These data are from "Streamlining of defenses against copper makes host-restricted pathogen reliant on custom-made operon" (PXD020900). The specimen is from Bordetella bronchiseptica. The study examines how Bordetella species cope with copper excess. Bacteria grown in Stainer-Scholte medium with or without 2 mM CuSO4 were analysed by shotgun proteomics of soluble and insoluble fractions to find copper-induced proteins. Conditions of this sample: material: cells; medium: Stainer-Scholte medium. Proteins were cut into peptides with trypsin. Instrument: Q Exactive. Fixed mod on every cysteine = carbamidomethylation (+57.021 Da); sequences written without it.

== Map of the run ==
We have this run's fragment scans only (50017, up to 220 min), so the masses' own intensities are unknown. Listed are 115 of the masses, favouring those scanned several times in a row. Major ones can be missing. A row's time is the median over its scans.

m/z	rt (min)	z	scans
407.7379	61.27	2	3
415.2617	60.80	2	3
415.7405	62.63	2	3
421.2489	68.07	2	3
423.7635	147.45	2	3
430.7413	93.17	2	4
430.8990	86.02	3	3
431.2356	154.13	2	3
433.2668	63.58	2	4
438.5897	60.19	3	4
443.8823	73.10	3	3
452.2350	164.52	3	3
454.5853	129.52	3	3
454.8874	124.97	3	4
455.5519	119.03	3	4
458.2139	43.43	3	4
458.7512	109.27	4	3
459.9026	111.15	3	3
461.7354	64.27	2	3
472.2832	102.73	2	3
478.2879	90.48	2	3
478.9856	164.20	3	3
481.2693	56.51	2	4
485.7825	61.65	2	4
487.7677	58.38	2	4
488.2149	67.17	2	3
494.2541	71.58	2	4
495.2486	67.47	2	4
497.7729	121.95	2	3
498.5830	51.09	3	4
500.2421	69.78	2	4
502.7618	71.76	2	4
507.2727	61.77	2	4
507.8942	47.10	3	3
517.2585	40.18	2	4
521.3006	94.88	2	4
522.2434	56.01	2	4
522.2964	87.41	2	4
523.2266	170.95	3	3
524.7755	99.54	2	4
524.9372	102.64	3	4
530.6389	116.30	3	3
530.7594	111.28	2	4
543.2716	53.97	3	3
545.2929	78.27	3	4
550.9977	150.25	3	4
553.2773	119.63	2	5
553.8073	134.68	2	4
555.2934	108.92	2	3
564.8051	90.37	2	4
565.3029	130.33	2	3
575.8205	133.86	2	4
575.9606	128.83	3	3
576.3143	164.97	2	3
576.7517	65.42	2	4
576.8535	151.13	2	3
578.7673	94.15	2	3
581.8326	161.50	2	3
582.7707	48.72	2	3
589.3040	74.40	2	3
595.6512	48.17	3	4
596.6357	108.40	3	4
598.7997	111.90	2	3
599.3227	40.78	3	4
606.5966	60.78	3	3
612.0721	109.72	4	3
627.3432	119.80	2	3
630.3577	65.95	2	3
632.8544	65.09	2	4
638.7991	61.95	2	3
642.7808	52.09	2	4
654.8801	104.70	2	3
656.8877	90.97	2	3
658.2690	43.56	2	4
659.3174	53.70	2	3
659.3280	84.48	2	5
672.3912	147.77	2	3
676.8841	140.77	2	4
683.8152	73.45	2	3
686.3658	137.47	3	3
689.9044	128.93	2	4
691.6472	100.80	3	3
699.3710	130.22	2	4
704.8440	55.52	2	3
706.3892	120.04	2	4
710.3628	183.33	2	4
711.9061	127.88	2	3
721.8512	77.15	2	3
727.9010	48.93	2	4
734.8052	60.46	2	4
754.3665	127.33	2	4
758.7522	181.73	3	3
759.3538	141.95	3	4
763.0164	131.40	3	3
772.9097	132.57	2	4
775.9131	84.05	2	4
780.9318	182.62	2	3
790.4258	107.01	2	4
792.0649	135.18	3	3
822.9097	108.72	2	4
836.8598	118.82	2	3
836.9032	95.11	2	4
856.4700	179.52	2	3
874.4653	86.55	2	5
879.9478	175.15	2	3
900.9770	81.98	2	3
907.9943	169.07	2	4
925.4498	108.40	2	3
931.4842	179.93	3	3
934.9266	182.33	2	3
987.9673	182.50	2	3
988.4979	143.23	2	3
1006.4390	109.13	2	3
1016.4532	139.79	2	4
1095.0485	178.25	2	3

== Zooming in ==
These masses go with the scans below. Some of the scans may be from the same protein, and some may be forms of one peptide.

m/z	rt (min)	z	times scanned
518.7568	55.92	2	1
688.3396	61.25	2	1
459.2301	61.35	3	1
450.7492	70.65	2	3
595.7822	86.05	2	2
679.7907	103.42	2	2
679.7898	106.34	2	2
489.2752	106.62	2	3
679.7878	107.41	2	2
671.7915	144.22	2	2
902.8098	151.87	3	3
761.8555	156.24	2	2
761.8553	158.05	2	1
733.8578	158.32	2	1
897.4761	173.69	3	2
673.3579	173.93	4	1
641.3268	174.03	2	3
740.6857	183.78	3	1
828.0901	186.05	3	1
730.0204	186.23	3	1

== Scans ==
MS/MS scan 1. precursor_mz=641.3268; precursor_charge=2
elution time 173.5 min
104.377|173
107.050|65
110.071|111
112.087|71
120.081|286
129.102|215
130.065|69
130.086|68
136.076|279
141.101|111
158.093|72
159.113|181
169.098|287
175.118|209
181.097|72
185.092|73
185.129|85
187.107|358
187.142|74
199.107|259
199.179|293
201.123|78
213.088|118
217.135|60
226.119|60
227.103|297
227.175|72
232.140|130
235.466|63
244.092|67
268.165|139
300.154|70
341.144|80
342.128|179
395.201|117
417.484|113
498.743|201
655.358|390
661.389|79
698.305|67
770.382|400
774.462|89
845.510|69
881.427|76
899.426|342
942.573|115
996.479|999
Proposed peptide: VSVPEDFLYGR
Confidence in the match: secure
Matched peaks:
112.087  immonium R-NH3
120.081  immonium F
136.076  immonium Y
158.093  y1-NH3+
159.113  a2+
169.098  b2-H2O+
175.118  y1+
187.107  b2+
199.107  internal PE-CO
227.103  internal PE
232.140  y2+
268.165  b3-H2O+
342.128  internal PED
395.201  y3+
498.743  y8++
655.358  y5+
770.382  y6+
899.426  y7+
996.479  y8+

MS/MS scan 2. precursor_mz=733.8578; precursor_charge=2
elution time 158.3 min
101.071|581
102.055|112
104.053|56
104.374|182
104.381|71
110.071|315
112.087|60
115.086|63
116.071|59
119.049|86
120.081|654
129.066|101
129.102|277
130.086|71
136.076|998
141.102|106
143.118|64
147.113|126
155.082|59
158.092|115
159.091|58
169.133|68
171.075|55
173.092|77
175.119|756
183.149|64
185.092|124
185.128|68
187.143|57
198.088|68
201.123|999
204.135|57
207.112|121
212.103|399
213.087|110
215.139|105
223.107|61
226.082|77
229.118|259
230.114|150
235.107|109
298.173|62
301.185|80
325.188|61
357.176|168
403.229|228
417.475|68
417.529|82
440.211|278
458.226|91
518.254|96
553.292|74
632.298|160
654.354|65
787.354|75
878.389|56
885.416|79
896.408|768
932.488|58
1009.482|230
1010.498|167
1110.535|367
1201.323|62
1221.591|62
Proposed peptide: DIQTLYTNDLDR
Confidence in the match: secure
Matched peaks:
101.071  immonium Q
112.087  immonium R-NH3
136.076  immonium Y
158.092  y1-NH3+
175.119  y1+
187.143  internal TL-CO
201.123  a2+
212.103  internal QT-H2O
215.139  internal TL
229.118  b2+
230.114  internal QT
357.176  b3+
403.229  y3+
440.211  b4-H2O+
458.226  b4+
518.254  y4+
553.292  b5-H2O+
632.298  y5+
878.389  y7-H2O+
896.408  y7+
1009.482  y8+
1110.535  y9+

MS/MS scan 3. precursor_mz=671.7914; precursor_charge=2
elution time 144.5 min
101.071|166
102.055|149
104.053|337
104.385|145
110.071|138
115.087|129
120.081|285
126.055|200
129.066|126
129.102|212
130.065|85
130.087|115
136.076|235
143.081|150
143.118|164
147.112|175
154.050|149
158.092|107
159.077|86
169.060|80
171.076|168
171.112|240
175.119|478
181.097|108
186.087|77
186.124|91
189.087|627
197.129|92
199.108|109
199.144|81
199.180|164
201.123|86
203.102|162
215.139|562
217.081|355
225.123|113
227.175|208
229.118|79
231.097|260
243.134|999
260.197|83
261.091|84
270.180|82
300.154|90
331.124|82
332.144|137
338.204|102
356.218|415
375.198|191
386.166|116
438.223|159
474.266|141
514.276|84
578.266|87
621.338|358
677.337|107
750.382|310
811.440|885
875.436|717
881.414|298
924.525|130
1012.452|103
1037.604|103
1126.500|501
Proposed peptide: SEGGMMEFVAER
Confidence in the match: secure
Matched peaks:
102.055  immonium E
104.053  immonium M
120.081  immonium F
158.092  y1-NH3+
175.119  y1+
189.087  a2+
217.081  b2+
300.154  internal VAE
331.124  b4+
375.198  y3+
474.266  y4+
621.338  y5+
750.382  y6+
881.414  y7+
1012.452  y8+
1126.500  y10+
Likely co-fragmented peptide: EIILPTVQGM[Oxidation]AR, charge 2, m/z 672.37; its peaks: b2+ 243.134, b3+ 356.218, y5+ 578.266, y6+ 677.337, y8+ 875.436

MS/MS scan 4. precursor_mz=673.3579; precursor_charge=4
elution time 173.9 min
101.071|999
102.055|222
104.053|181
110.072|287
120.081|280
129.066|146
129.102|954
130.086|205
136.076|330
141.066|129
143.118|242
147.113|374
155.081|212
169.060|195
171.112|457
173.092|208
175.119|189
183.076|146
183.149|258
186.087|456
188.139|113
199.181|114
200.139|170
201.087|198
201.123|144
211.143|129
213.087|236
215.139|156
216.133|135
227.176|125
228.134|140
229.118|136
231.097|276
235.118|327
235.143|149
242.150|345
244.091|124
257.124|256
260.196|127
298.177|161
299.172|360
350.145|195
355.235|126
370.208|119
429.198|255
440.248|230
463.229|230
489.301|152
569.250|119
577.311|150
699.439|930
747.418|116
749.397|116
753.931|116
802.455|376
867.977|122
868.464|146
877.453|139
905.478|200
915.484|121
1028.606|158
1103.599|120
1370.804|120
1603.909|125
Proposed peptide: LGQAETENLMPHDLINSKPISAAIK
Confidence in the match: probable
Matched peaks:
101.071  immonium Q
102.055  immonium E
104.053  immonium M
110.072  immonium H
129.102  y1-H2O+
130.086  y1-NH3+
143.118  a2+
147.113  y1+
171.112  b2+
257.124  internal GQA
260.196  y2+
298.177  internal PIS
299.172  b3+
350.145  internal PHD
370.208  b4+
440.248  internal PISAA
463.229  internal PHDL
489.301  y5+
699.439  y7+
753.931  y14++
802.455  y15++
867.977  y16++
1028.606  y10+
1603.909  y15+

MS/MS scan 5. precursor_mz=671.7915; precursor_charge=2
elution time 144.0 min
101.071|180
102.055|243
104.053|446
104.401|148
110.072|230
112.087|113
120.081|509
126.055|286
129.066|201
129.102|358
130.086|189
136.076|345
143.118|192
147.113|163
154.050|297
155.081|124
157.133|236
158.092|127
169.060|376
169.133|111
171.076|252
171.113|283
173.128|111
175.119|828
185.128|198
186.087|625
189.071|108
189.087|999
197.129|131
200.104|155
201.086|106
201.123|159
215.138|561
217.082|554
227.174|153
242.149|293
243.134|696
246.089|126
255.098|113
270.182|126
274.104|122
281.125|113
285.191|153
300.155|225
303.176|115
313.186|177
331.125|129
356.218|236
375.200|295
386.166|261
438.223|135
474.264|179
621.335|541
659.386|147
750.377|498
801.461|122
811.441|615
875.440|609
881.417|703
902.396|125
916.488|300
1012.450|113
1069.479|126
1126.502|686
Same precursor as scan 3. Recurring here: that scan's y1+, y3+, y4+, y5+, y6+, y7+, y8+ and y10+.
Proposed peptide: SEGGMMEFVAER
Confidence in the match: secure
Matched peaks:
102.055  immonium E
104.053  immonium M
112.087  immonium R-NH3
120.081  immonium F
158.092  y1-NH3+
175.119  y1+
189.087  a2+
217.082  b2+
246.089  internal GGM
274.104  b3+
300.155  internal VAE
331.125  b4+
375.200  y3+
474.264  y4+
621.335  y5+
750.377  y6+
881.417  y7+
1012.450  y8+
1069.479  y9+
1126.502  y10+

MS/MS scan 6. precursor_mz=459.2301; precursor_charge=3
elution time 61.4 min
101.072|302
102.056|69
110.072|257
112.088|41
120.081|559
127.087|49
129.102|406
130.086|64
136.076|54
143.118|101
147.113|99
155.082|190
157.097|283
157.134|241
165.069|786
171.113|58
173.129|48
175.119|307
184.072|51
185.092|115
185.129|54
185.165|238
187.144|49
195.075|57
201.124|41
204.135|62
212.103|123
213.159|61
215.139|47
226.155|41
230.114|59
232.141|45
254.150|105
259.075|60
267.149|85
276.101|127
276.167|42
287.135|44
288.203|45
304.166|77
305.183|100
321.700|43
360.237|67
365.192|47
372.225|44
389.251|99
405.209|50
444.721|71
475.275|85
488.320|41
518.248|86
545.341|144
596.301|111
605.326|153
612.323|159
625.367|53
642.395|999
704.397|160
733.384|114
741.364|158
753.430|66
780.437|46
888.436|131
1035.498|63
Proposed peptide: SPGVFFEHDRGK
Confidence in the match: secure
Matched peaks:
102.056  immonium E
110.072  immonium H
112.088  immonium R-NH3
120.081  immonium F
129.102  y1-H2O+
130.086  y1-NH3+
147.113  y1+
157.097  a2+
185.092  b2+
204.135  y2+
254.150  internal PGV
304.166  internal GVF
360.237  y3+
444.721  y7++
596.301  y10++
612.323  y5+
741.364  y6+
888.436  y7+
1035.498  y8+
Likely co-fragmented peptide: M[Oxidation]QPGVTLR, charge 2, m/z 459.25; its peaks: y1+ 175.119, b2+ 276.101, y2+ 288.203, y3+ 389.251, y4+ 488.320, y5+ 545.341, y6+ 642.395

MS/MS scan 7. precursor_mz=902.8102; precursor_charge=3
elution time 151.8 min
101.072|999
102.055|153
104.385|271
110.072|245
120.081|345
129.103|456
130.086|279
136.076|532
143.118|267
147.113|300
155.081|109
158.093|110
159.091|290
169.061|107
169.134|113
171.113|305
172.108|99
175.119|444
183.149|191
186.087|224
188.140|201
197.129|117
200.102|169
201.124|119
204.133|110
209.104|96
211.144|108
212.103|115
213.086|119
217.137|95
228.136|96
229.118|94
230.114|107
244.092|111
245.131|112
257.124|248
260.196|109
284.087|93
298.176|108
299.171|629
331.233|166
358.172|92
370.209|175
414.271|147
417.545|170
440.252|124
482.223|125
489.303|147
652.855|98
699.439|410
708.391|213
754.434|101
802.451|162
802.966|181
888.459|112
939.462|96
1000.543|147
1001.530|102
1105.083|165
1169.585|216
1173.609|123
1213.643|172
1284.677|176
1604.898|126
Relative to scan 4, the neutral mass is about 16.01 Da heavier. Recurring here: that scan's b2+, b3+, b4+, y1+, y2+, y5+ and y7+.
Proposed peptide: LGQAETENLM[Oxidation]PHDLINSKPISAAIK
Confidence in the match: probable
Matched peaks:
101.072  immonium Q
102.055  immonium E
110.072  immonium H
129.103  y1-H2O+
130.086  y1-NH3+
143.118  a2+
147.113  y1+
171.113  b2+
212.103  internal SAA-H2O
230.114  internal SAA
257.124  internal GQA
260.196  y2+
298.176  internal PIS
299.171  b3+
331.233  y3+
370.209  b4+
414.271  y8++
440.252  internal PISAA
482.223  b5-NH3+
489.303  y5+
699.439  y7+

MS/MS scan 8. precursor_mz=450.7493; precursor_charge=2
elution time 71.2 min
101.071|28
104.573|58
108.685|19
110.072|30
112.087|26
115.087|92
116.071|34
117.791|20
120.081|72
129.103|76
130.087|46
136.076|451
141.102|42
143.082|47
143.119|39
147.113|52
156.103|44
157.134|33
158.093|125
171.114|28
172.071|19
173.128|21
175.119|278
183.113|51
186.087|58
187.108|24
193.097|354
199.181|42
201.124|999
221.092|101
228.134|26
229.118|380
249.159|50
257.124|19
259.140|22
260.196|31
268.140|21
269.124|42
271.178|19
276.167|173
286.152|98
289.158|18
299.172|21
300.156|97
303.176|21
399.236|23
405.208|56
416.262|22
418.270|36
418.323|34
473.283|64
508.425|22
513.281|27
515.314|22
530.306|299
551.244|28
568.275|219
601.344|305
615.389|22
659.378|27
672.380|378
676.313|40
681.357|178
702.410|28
Proposed peptide: DLAAGGIQR
Confidence in the match: secure
Matched peaks:
101.071  immonium Q
112.087  immonium R-NH3
115.087  internal AA-CO
143.082  internal AA
143.119  internal GI-CO
158.093  y1-NH3+
171.114  internal GI
175.119  y1+
186.087  internal AGG
201.124  a2+
228.134  internal GGI
229.118  b2+
257.124  internal AAGG
286.152  y2-NH3+
299.172  internal GIQ
300.156  b3+
303.176  y2+
399.236  y3-NH3+
416.262  y3+
473.283  y4+
513.281  y5-NH3+
530.306  y5+
601.344  y6+
672.380  y7+

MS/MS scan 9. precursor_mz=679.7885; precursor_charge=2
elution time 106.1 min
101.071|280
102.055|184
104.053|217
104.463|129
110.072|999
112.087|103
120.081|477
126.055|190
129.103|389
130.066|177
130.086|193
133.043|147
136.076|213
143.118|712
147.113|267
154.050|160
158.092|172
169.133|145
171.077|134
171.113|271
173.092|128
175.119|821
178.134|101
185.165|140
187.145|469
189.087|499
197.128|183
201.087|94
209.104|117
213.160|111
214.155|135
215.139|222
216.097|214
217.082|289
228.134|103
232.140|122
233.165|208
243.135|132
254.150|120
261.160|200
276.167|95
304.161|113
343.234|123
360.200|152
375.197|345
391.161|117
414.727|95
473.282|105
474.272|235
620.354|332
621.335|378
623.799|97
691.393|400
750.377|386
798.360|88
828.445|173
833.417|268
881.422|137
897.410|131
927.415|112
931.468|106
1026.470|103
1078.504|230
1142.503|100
Compared with scan 5, this peptide measures about 15.99 Da heavier. The peaks in common include that scan's b2+, y1+, y3+, y4+, y5+, y6+ and y7+. Shifted by that mass: that scan's y10+ to 1142.503.
Proposed peptide: SEGGM[Oxidation]MEFVAER
Confidence in the match: uncertain
Runners-up: SEGGMM[Oxidation]EFVAER - outside chance
Too few site-determining ions to place the modification firmly.
Matched peaks, taking the likeliest candidate:
102.055  immonium E
104.053  immonium M
112.087  immonium R-NH3
120.081  immonium F
158.092  y1-NH3+
175.119  y1+
189.087  a2+
217.082  b2+
304.161  y2+
375.197  y3+
474.272  y4+
621.335  y5+
750.377  y6+
881.422  y7+
1078.504  y10-CH4SO+
1142.503  y10+

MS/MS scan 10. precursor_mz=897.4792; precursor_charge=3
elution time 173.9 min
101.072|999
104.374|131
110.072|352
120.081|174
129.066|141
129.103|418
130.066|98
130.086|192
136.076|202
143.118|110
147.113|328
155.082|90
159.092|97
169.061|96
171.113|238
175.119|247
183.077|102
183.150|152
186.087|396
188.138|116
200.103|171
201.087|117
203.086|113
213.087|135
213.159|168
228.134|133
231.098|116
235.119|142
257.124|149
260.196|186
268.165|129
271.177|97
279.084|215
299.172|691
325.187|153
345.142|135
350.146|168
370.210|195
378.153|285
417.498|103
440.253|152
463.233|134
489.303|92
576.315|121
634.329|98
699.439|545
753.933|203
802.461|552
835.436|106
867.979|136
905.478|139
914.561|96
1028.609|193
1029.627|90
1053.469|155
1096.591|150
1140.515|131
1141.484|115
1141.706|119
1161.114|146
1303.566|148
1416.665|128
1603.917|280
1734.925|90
The same neutral mass as scan 4, in a different charge state and at about the same time. Recurring here: that scan's y2+, y5+, y7+, y10+, y14++, y15+, y15++ and y16++.
Proposed peptide: LGQAETENLMPHDLINSKPISAAIK
Confidence in the match: secure
Matched peaks:
101.072  immonium Q
110.072  immonium H
129.103  y1-H2O+
130.086  y1-NH3+
143.118  a2+
147.113  y1+
171.113  b2+
183.077  internal AE-H2O
186.087  internal GQ
200.103  internal QA
201.087  internal AE
213.087  internal ET-H2O
228.134  internal NL
231.098  internal ET
235.119  internal PH
257.124  internal GQA
260.196  y2+
271.177  a3+
299.172  b3+
345.142  internal TEN
350.146  internal PHD
370.210  b4+
440.253  internal PISAA
463.233  internal PHDL
489.303  y5+
576.315  internal PHDLI
699.439  y7+
753.933  y14++
802.461  y15++
867.979  y16++
914.561  y9+
1028.609  y10+
1096.591  y20++
1161.114  y21++
1603.917  y15+

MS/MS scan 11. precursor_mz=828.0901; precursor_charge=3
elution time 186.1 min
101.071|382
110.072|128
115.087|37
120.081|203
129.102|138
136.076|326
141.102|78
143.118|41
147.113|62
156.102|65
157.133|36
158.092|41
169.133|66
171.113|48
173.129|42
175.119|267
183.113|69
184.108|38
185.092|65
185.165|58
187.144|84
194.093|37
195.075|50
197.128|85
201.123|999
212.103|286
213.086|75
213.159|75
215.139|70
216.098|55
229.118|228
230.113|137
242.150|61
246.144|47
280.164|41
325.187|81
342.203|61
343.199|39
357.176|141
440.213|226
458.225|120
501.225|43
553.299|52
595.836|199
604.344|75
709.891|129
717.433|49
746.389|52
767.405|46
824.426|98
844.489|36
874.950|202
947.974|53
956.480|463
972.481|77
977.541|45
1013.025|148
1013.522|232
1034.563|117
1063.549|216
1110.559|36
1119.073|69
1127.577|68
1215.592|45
Against scan 2, this peptide measures about 1015.55 Da heavier. Recurring here: scan 2's b2+, b3+, b4+ and y1+.
Proposed peptide: DIQTLYTNDLDRGPYISQTLR
Confidence in the match: secure
Matched peaks:
101.071  immonium Q
136.076  immonium Y
158.092  y1-NH3+
175.119  y1+
187.144  internal TL-CO
197.128  internal TL-H2O
201.123  a2+
212.103  internal QT-H2O
215.139  internal TL
216.098  internal TN
229.118  b2+
230.113  internal QT
242.150  internal IQ
325.187  internal IQT-H2O
343.199  internal IQT
357.176  b3+
440.213  b4-H2O+
458.225  b4+
553.299  b5-H2O+
595.836  y10++
604.344  y5+
709.891  y12++
767.405  y13++
824.426  y14++
874.950  y15++
947.974  y16-NH3++
956.480  y16++
977.541  y8+
1013.025  y17++
1013.522  y17++ isotope
1034.563  y9+
1063.549  y18++
1119.073  y19-NH3++
1127.577  y19++

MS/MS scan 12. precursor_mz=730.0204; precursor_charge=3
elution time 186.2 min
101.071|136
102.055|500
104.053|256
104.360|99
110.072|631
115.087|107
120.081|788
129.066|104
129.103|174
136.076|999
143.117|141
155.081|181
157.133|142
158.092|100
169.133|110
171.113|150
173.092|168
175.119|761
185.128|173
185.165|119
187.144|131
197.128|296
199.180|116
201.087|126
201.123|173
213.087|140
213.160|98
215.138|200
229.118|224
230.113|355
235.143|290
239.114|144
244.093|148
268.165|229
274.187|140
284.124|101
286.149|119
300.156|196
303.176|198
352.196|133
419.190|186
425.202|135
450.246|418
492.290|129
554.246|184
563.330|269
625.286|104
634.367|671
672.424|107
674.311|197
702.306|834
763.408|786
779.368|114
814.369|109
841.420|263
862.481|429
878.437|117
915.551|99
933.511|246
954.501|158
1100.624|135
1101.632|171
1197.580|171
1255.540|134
Proposed peptide: MMRPGEPPTEEAVEALFQR
Confidence in the match: secure
Matched peaks:
101.071  immonium Q
102.055  immonium E
104.053  immonium M
120.081  immonium F
143.117  internal AV-CO
155.081  internal PG
157.133  internal AL-CO
158.092  y1-NH3+
171.113  internal AV
173.092  internal EA-CO
175.119  y1+
185.128  internal AL
201.087  internal EA
201.123  internal VE-CO
229.118  internal VE
284.124  internal PGE
286.149  y2-NH3+
300.156  internal EAV
303.176  y2+
419.190  b3+
425.202  internal EPPT
450.246  y3+
554.246  internal PPTEE
563.330  y4+
625.286  internal PPTEEA
634.367  y5+
674.311  a6+
702.306  b6+
763.408  y6+
862.481  y7+
933.511  y8+
1255.540  b11+

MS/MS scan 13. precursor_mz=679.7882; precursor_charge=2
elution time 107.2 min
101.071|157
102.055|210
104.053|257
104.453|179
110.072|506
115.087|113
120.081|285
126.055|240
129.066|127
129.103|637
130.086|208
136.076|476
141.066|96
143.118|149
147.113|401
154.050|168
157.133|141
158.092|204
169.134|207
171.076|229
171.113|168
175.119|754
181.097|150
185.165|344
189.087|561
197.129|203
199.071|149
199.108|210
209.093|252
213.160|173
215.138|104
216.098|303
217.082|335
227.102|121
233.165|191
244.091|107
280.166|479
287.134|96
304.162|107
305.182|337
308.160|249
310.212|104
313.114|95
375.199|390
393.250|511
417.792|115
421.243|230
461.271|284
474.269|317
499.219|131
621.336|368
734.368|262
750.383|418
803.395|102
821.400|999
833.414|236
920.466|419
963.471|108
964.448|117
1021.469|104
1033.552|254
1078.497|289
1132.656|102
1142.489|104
Proposed peptide: SEGGM[Oxidation]MEFVAER
Confidence in the match: uncertain
Runners-up: SEGGMM[Oxidation]EFVAER - uncertain
Too few site-determining ions to place the modification firmly.
Matched peaks, taking the likeliest candidate:
102.055  immonium E
104.053  immonium M
120.081  immonium F
158.092  y1-NH3+
175.119  y1+
189.087  a2+
199.071  b2-H2O+
217.082  b2+
244.091  internal EGG
287.134  y2-NH3+
304.162  y2+
313.114  b4-H2O+
375.199  y3+
474.269  y4+
621.336  y5+
750.383  y6+
1078.497  y10-CH4SO+
1142.489  y10+

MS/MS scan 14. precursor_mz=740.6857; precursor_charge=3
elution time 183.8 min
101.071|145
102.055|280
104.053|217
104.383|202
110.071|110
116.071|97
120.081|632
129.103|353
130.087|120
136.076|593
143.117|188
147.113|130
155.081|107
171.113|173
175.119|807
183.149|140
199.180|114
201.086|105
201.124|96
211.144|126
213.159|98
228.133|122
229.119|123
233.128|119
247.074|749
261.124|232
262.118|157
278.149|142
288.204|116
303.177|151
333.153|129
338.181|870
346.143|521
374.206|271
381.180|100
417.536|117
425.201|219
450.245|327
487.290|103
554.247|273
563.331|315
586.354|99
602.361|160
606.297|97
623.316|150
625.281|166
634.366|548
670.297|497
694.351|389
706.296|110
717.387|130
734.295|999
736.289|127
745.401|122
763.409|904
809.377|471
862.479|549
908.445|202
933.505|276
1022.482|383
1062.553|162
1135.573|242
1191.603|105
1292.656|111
Against scan 12, this peptide measures about 32.00 Da heavier. Recurring here: scan 12's y1+, y2+, y3+, y4+, y5+, y6+, y7+ and y8+. Shifted by that mass: that scan's b6+ to 734.295.
Proposed peptide: M[Oxidation]M[Oxidation]RPGEPPTEEAVEALFQR
Confidence in the match: secure
Matched peaks:
101.071  immonium Q
102.055  immonium E
104.053  immonium M
120.081  immonium F
175.119  y1+
303.177  y2+
425.201  internal EPPT
450.245  y3+
554.247  internal PPTEE
563.331  y4+
625.281  internal PPTEEA
634.366  y5+
670.297  b6-CH4SO+
706.296  a6+
734.295  b6+
745.401  y6-H2O+
763.409  y6+
862.479  y7+
933.505  y8+
1062.553  y9+
1191.603  y10+
1292.656  y11+
Likely co-fragmented peptide: MDVLNVDAGIDYR, charge 2, m/z 740.86; its peaks: b2+ 247.074, y2+ 338.181, b3+ 346.143, y5+ 623.316, y6+ 694.351, y7+ 809.377, y8+ 908.445, y9+ 1022.482, y10+ 1135.573

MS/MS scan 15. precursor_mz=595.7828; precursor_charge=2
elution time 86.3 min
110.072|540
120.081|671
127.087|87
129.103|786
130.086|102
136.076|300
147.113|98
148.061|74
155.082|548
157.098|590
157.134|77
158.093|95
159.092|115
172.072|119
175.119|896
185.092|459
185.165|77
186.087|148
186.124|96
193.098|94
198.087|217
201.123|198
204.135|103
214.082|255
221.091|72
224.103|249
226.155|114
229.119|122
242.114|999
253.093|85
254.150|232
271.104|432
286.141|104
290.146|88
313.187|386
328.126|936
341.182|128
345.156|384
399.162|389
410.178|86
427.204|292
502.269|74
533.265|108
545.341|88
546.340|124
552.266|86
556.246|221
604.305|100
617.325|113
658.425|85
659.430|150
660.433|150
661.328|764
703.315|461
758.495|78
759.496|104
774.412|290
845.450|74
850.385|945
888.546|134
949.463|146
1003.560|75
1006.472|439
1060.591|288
Relative to scan 6, the neutral mass is about 185.12 Da lighter. The peaks in common include that scan's b2+. Shifted by that mass: that scan's y3+ to 175.119 (y1+ here), y5+ to 427.204 (y3+ here), y6+ to 556.246 (y4+ here), y7+ to 703.315 (y5+ here), y8+ to 850.385 (y6+ here).
Proposed peptide: SPGVFFEHDR
Confidence in the match: secure
Matched peaks:
110.072  immonium H
120.081  immonium F
127.087  internal PG-CO
155.082  internal PG
157.098  a2+
158.093  y1-NH3+
175.119  y1+
185.092  b2+
224.103  b3-H2O+
242.114  b3+
253.093  internal HD
254.150  internal PGV
290.146  y2+
313.187  a4+
341.182  b4+
410.178  y3-NH3+
427.204  y3+
552.266  y9++
556.246  y4+
703.315  y5+
850.385  y6+
949.463  y7+
1006.472  y8+

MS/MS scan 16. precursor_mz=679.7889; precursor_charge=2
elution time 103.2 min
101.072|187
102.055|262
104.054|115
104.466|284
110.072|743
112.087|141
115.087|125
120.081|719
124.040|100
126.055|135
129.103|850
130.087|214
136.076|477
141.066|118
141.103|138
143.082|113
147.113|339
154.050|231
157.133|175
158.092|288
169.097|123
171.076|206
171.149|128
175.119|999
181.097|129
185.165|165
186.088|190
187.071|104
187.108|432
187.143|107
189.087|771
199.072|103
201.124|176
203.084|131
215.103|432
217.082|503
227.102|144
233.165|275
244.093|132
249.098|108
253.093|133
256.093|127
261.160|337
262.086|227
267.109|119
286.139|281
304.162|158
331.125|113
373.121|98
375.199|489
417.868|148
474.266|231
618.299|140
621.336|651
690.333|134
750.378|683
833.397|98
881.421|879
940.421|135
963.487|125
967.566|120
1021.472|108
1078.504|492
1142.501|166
Relative to scan 5, this peptide measures about 15.99 Da heavier. Recurring here: scan 5's b2+, b4+, y1+, y3+, y4+, y5+, y6+ and y7+. Shifted by that mass: that scan's y10+ to 1142.501.
Proposed peptide: SEGGM[Oxidation]MEFVAER
Confidence in the match: secure
Matched peaks:
102.055  immonium E
104.054  immonium M
112.087  immonium R-NH3
120.081  immonium F
158.092  y1-NH3+
175.119  y1+
187.071  internal EG
189.087  a2+
199.072  b2-H2O+
217.082  b2+
244.093  internal EGG
256.093  b3-H2O+
262.086  internal GGM[Oxidation]
304.162  y2+
331.125  b4+
375.199  y3+
474.266  y4+
621.336  y5+
750.378  y6+
881.421  y7+
1021.472  y9-CH4SO+
1078.504  y10-CH4SO+
1142.501  y10+

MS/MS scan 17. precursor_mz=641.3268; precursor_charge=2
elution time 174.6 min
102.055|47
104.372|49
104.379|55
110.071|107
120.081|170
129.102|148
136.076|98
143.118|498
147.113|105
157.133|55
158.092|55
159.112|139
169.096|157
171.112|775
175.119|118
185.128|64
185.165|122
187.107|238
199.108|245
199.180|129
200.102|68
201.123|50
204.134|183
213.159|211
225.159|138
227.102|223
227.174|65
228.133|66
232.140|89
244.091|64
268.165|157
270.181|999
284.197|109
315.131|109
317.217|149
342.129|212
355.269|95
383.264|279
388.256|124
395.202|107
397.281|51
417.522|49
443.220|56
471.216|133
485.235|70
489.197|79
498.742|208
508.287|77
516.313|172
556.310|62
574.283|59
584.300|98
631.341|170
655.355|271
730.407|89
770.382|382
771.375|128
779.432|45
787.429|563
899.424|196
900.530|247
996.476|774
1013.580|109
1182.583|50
Same precursor as scan 1. The peaks in common include that scan's y1+, y2+, y3+, y5+, y6+, y7+, y8+ and y8++.
Proposed peptide: VSVPEDFLYGR
Confidence in the match: secure
Matched peaks:
102.055  immonium E
120.081  immonium F
136.076  immonium Y
158.092  y1-NH3+
159.112  a2+
169.096  b2-H2O+
175.119  y1+
187.107  b2+
232.140  y2+
268.165  b3-H2O+
342.129  internal PED
395.202  y3+
489.197  internal PEDF
498.742  y8++
508.287  y4+
655.355  y5+
770.382  y6+
899.424  y7+
996.476  y8+
1182.583  y10+
Likely co-fragmented peptide: AVVLIGVDGAAIGK, charge 2, m/z 641.89; its peaks: y1+ 147.113, b2+ 171.112, y2+ 204.134, b3+ 270.181, y3+ 317.217, b4+ 383.264, y4+ 388.256, y6+ 516.313, y7+ 631.341, y8+ 730.407, y9+ 787.429

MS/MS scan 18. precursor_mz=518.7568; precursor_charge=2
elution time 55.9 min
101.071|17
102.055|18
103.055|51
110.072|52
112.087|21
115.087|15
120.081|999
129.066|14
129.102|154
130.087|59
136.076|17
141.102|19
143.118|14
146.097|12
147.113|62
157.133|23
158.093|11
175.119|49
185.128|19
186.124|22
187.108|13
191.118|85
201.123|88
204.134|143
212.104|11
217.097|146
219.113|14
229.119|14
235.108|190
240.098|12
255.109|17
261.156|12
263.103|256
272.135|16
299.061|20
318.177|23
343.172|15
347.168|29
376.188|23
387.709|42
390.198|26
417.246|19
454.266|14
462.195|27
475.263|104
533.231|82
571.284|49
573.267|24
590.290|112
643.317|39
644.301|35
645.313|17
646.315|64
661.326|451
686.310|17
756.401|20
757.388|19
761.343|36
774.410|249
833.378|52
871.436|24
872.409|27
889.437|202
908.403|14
Proposed peptide: FDIADRDGK
Confidence in the match: secure
Matched peaks:
112.087  immonium R-NH3
120.081  immonium F
129.102  y1-H2O+
130.087  y1-NH3+
147.113  y1+
157.133  internal IA-CO
185.128  internal IA
186.124  y2-H2O+
187.108  y2-NH3+
201.123  internal DI-CO
204.134  y2+
229.119  internal DI
235.108  a2+
263.103  b2+
272.135  internal DR
343.172  internal ADR
376.188  b3+
387.709  y7++
475.263  y4+
573.267  y5-NH3+
590.290  y5+
643.317  y6-H2O+
644.301  y6-NH3+
661.326  y6+
756.401  y7-H2O+
757.388  y7-NH3+
774.410  y7+
833.378  b7+
872.409  y8-NH3+
889.437  y8+

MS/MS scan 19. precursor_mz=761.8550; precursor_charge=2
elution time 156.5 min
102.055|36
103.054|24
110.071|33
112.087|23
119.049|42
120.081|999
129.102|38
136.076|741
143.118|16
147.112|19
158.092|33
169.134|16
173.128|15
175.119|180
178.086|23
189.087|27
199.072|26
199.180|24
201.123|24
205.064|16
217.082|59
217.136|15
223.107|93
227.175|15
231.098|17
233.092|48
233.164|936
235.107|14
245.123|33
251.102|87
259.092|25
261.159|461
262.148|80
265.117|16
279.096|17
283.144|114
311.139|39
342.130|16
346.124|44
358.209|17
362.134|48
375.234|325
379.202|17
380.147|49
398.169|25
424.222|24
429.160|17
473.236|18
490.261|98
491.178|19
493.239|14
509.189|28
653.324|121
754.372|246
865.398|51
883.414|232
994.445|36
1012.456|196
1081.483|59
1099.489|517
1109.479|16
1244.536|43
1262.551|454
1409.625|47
Proposed peptide: LFYSEETYDLSR
Confidence in the match: secure
Matched peaks:
102.055  immonium E
112.087  immonium R-NH3
120.081  immonium F
136.076  immonium Y
158.092  y1-NH3+
173.128  internal LS-CO
175.119  y1+
189.087  internal SE-CO
199.072  internal SE-H2O
201.123  internal LS
217.082  internal SE
223.107  internal YS-CO
231.098  internal ET
233.092  internal YS-H2O
233.164  a2+
245.123  y2-NH3+
251.102  internal YS
259.092  internal EE
261.159  b2+
262.148  y2+
265.117  internal TY
279.096  internal YD
283.144  internal FY-CO
311.139  internal FY
346.124  internal SEE
358.209  y3-NH3+
362.134  internal YSE-H2O
375.234  y3+
380.147  internal YSE
398.169  internal FYS
424.222  b3+
473.236  y4-NH3+
490.261  y4+
493.239  b4-H2O+
509.189  internal YSEE
653.324  y5+
754.372  y6+
865.398  y7-H2O+
883.414  y7+
994.445  y8-H2O+
1012.456  y8+
1081.483  y9-H2O+
1099.489  y9+
1244.536  y10-H2O+
1262.551  y10+
1409.625  y11+

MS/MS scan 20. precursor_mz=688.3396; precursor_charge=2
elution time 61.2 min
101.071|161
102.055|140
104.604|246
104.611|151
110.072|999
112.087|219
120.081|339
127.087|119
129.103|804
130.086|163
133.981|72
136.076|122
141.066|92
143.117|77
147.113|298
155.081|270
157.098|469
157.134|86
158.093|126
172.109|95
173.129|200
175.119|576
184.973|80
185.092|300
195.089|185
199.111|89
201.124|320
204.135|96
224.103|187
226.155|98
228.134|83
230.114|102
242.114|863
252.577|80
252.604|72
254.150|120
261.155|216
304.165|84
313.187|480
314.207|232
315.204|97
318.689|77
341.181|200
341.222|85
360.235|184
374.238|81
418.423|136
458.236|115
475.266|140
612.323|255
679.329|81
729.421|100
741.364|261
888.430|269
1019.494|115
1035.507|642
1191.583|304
Same neutral mass as scan 6, in a different charge state and at about the same time. The peaks in common include that scan's b2+, y1+, y2+, y3+, y5+, y6+, y7+ and y8+.
Proposed peptide: SPGVFFEHDRGK
Confidence in the match: secure
Matched peaks:
102.055  immonium E
110.072  immonium H
112.087  immonium R-NH3
120.081  immonium F
127.087  internal PG-CO
129.103  y1-H2O+
130.086  y1-NH3+
147.113  y1+
155.081  internal PG
157.098  a2+
185.092  b2+
204.135  y2+
224.103  b3-H2O+
242.114  b3+
254.150  internal PGV
304.165  internal GVF
313.187  a4+
341.181  b4+
360.235  y3+
458.236  y4-NH3+
475.266  y4+
612.323  y5+
679.329  precursor-H2O++
741.364  y6+
888.430  y7+
1035.507  y8+
1191.583  y10+

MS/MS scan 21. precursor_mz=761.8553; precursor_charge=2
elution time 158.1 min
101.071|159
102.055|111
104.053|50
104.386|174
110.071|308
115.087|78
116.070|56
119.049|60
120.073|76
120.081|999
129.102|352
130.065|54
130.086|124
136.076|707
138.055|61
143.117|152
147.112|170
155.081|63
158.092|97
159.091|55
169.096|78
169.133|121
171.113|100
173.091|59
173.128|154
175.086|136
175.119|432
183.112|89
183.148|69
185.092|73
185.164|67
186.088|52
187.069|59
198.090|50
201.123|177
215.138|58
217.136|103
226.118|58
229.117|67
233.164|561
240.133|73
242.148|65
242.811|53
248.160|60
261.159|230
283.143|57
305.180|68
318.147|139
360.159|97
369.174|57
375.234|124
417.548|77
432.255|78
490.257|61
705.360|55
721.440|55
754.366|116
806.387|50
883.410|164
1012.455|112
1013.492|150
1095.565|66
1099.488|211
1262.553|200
The same precursor as scan 19, but 2 min later. The peaks in common include scan 19's y1+, y3+, y4+, y6+, y7+, y8+, y9+ and y10+.
Proposed peptide: LFYSEETYDLSR
Confidence in the match: secure
Matched peaks:
102.055  immonium E
120.081  immonium F
136.076  immonium Y
158.092  y1-NH3+
173.128  internal LS-CO
175.119  y1+
183.112  internal LS-H2O
201.123  internal LS
229.117  internal DL
233.164  a2+
261.159  b2+
369.174  y6-NH3++
375.234  y3+
490.257  y4+
754.366  y6+
883.410  y7+
1012.455  y8+
1099.488  y9+
1262.553  y10+

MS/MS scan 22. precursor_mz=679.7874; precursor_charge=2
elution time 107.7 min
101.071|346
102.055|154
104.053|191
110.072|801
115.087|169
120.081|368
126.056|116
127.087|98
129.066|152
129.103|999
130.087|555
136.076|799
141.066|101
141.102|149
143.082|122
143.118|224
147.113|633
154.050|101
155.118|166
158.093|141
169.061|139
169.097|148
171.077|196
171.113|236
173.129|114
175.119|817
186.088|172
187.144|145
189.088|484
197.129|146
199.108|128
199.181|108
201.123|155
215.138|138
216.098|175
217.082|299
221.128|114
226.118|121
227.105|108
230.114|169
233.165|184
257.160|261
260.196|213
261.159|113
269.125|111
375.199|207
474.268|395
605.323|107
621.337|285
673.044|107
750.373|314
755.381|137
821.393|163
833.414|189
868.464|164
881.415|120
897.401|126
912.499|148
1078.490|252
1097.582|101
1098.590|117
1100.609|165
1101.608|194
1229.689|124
Same precursor as scan 16, but 5 min later. Recurring here: scan 16's b2+, y1+, y3+, y4+, y5+, y6+ and y7+.
Proposed peptide: SEGGM[Oxidation]MEFVAER
Confidence in the match: favoured
Runners-up: SEGGMM[Oxidation]EFVAER - outside chance
Too few site-determining ions to place the modification firmly.
Matched peaks, taking the likeliest candidate:
102.055  immonium E
104.053  immonium M
120.081  immonium F
158.093  y1-NH3+
175.119  y1+
189.088  a2+
217.082  b2+
375.199  y3+
474.268  y4+
621.337  y5+
750.373  y6+
881.415  y7+
Likely co-fragmented peptide: KGAPTGWGLTQIK, charge 2, m/z 678.89; its peaks: y1+ 147.113, b3+ 257.160, y2+ 260.196, b8+ 755.381, b9+ 868.464, b11+ 1097.582, y10+ 1100.609

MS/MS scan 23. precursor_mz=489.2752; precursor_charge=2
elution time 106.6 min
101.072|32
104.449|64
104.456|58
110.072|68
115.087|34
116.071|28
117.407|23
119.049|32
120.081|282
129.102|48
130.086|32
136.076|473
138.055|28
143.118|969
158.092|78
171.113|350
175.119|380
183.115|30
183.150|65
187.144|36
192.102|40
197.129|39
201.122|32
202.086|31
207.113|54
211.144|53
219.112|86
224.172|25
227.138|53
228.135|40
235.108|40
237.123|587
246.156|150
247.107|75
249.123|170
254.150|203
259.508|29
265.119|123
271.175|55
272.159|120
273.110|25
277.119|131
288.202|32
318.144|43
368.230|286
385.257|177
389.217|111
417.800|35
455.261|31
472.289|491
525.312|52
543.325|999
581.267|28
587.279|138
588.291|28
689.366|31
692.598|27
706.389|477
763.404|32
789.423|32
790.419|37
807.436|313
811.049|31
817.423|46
Proposed peptide: GLTYASPLR
Confidence in the match: secure
Matched peaks:
136.076  immonium Y
143.118  a2+
158.092  y1-NH3+
171.113  b2+
175.119  y1+
183.150  internal PL-CO
207.113  internal YA-CO
211.144  internal PL
228.135  y4-NH3++
235.108  internal YA
237.123  internal TY-CO
247.107  internal TY-H2O
254.150  b3-H2O+
265.119  internal TY
271.175  y2-NH3+
272.159  b3+
288.202  y2+
368.230  y3-NH3+
385.257  y3+
455.261  y4-NH3+
472.289  y4+
525.312  y5-H2O+
543.325  y5+
689.366  y6-NH3+
706.389  y6+
789.423  y7-H2O+
807.436  y7+

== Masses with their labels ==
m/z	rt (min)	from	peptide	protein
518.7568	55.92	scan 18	FDIADRDGK	rpoB
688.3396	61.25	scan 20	SPGVFFEHDRGK	rpoB
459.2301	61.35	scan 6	SPGVFFEHDRGK	rpoB
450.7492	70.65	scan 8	DLAAGGIQR	rpoB
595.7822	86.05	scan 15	SPGVFFEHDR	rpoB
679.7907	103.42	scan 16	SEGGM[Oxidation]MEFVAER	rpoB
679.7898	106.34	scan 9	SEGGM[Oxidation]MEFVAER (site uncertain)	rpoB
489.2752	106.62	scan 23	GLTYASPLR	rpoB
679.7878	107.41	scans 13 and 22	SEGGM[Oxidation]MEFVAER (site uncertain)	rpoB
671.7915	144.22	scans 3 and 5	SEGGMMEFVAER	rpoB
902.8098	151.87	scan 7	LGQAETENLM[Oxidation]PHDLINSKPISAAIK	rpoB
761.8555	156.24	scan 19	LFYSEETYDLSR	rpoB
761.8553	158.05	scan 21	LFYSEETYDLSR	rpoB
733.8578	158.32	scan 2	DIQTLYTNDLDR	rpoB
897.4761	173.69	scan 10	LGQAETENLMPHDLINSKPISAAIK	rpoB
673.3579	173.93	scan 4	LGQAETENLMPHDLINSKPISAAIK	rpoB
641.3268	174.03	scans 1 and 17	VSVPEDFLYGR	rpoB
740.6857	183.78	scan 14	M[Oxidation]M[Oxidation]RPGEPPTEEAVEALFQR	rpoB
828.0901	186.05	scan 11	DIQTLYTNDLDRGPYISQTLR	rpoB
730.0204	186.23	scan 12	MMRPGEPPTEEAVEALFQR	rpoB

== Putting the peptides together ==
- Scans 1, 2, 3, 4, 5, 6, 7, 8, 9, 10, 11, 12, 13, 14, 15, 16, 17, 18, 19, 20, 21, 22 and 23: 12 peptides of DNA-directed RNA polymerase subunit beta (rpoB, Q7WRD9). These scans cover residues 93-101, 156-167, 238-249, 257-265, 281-300, 337-357, 374-404 and 485-509 of its 1370 residues.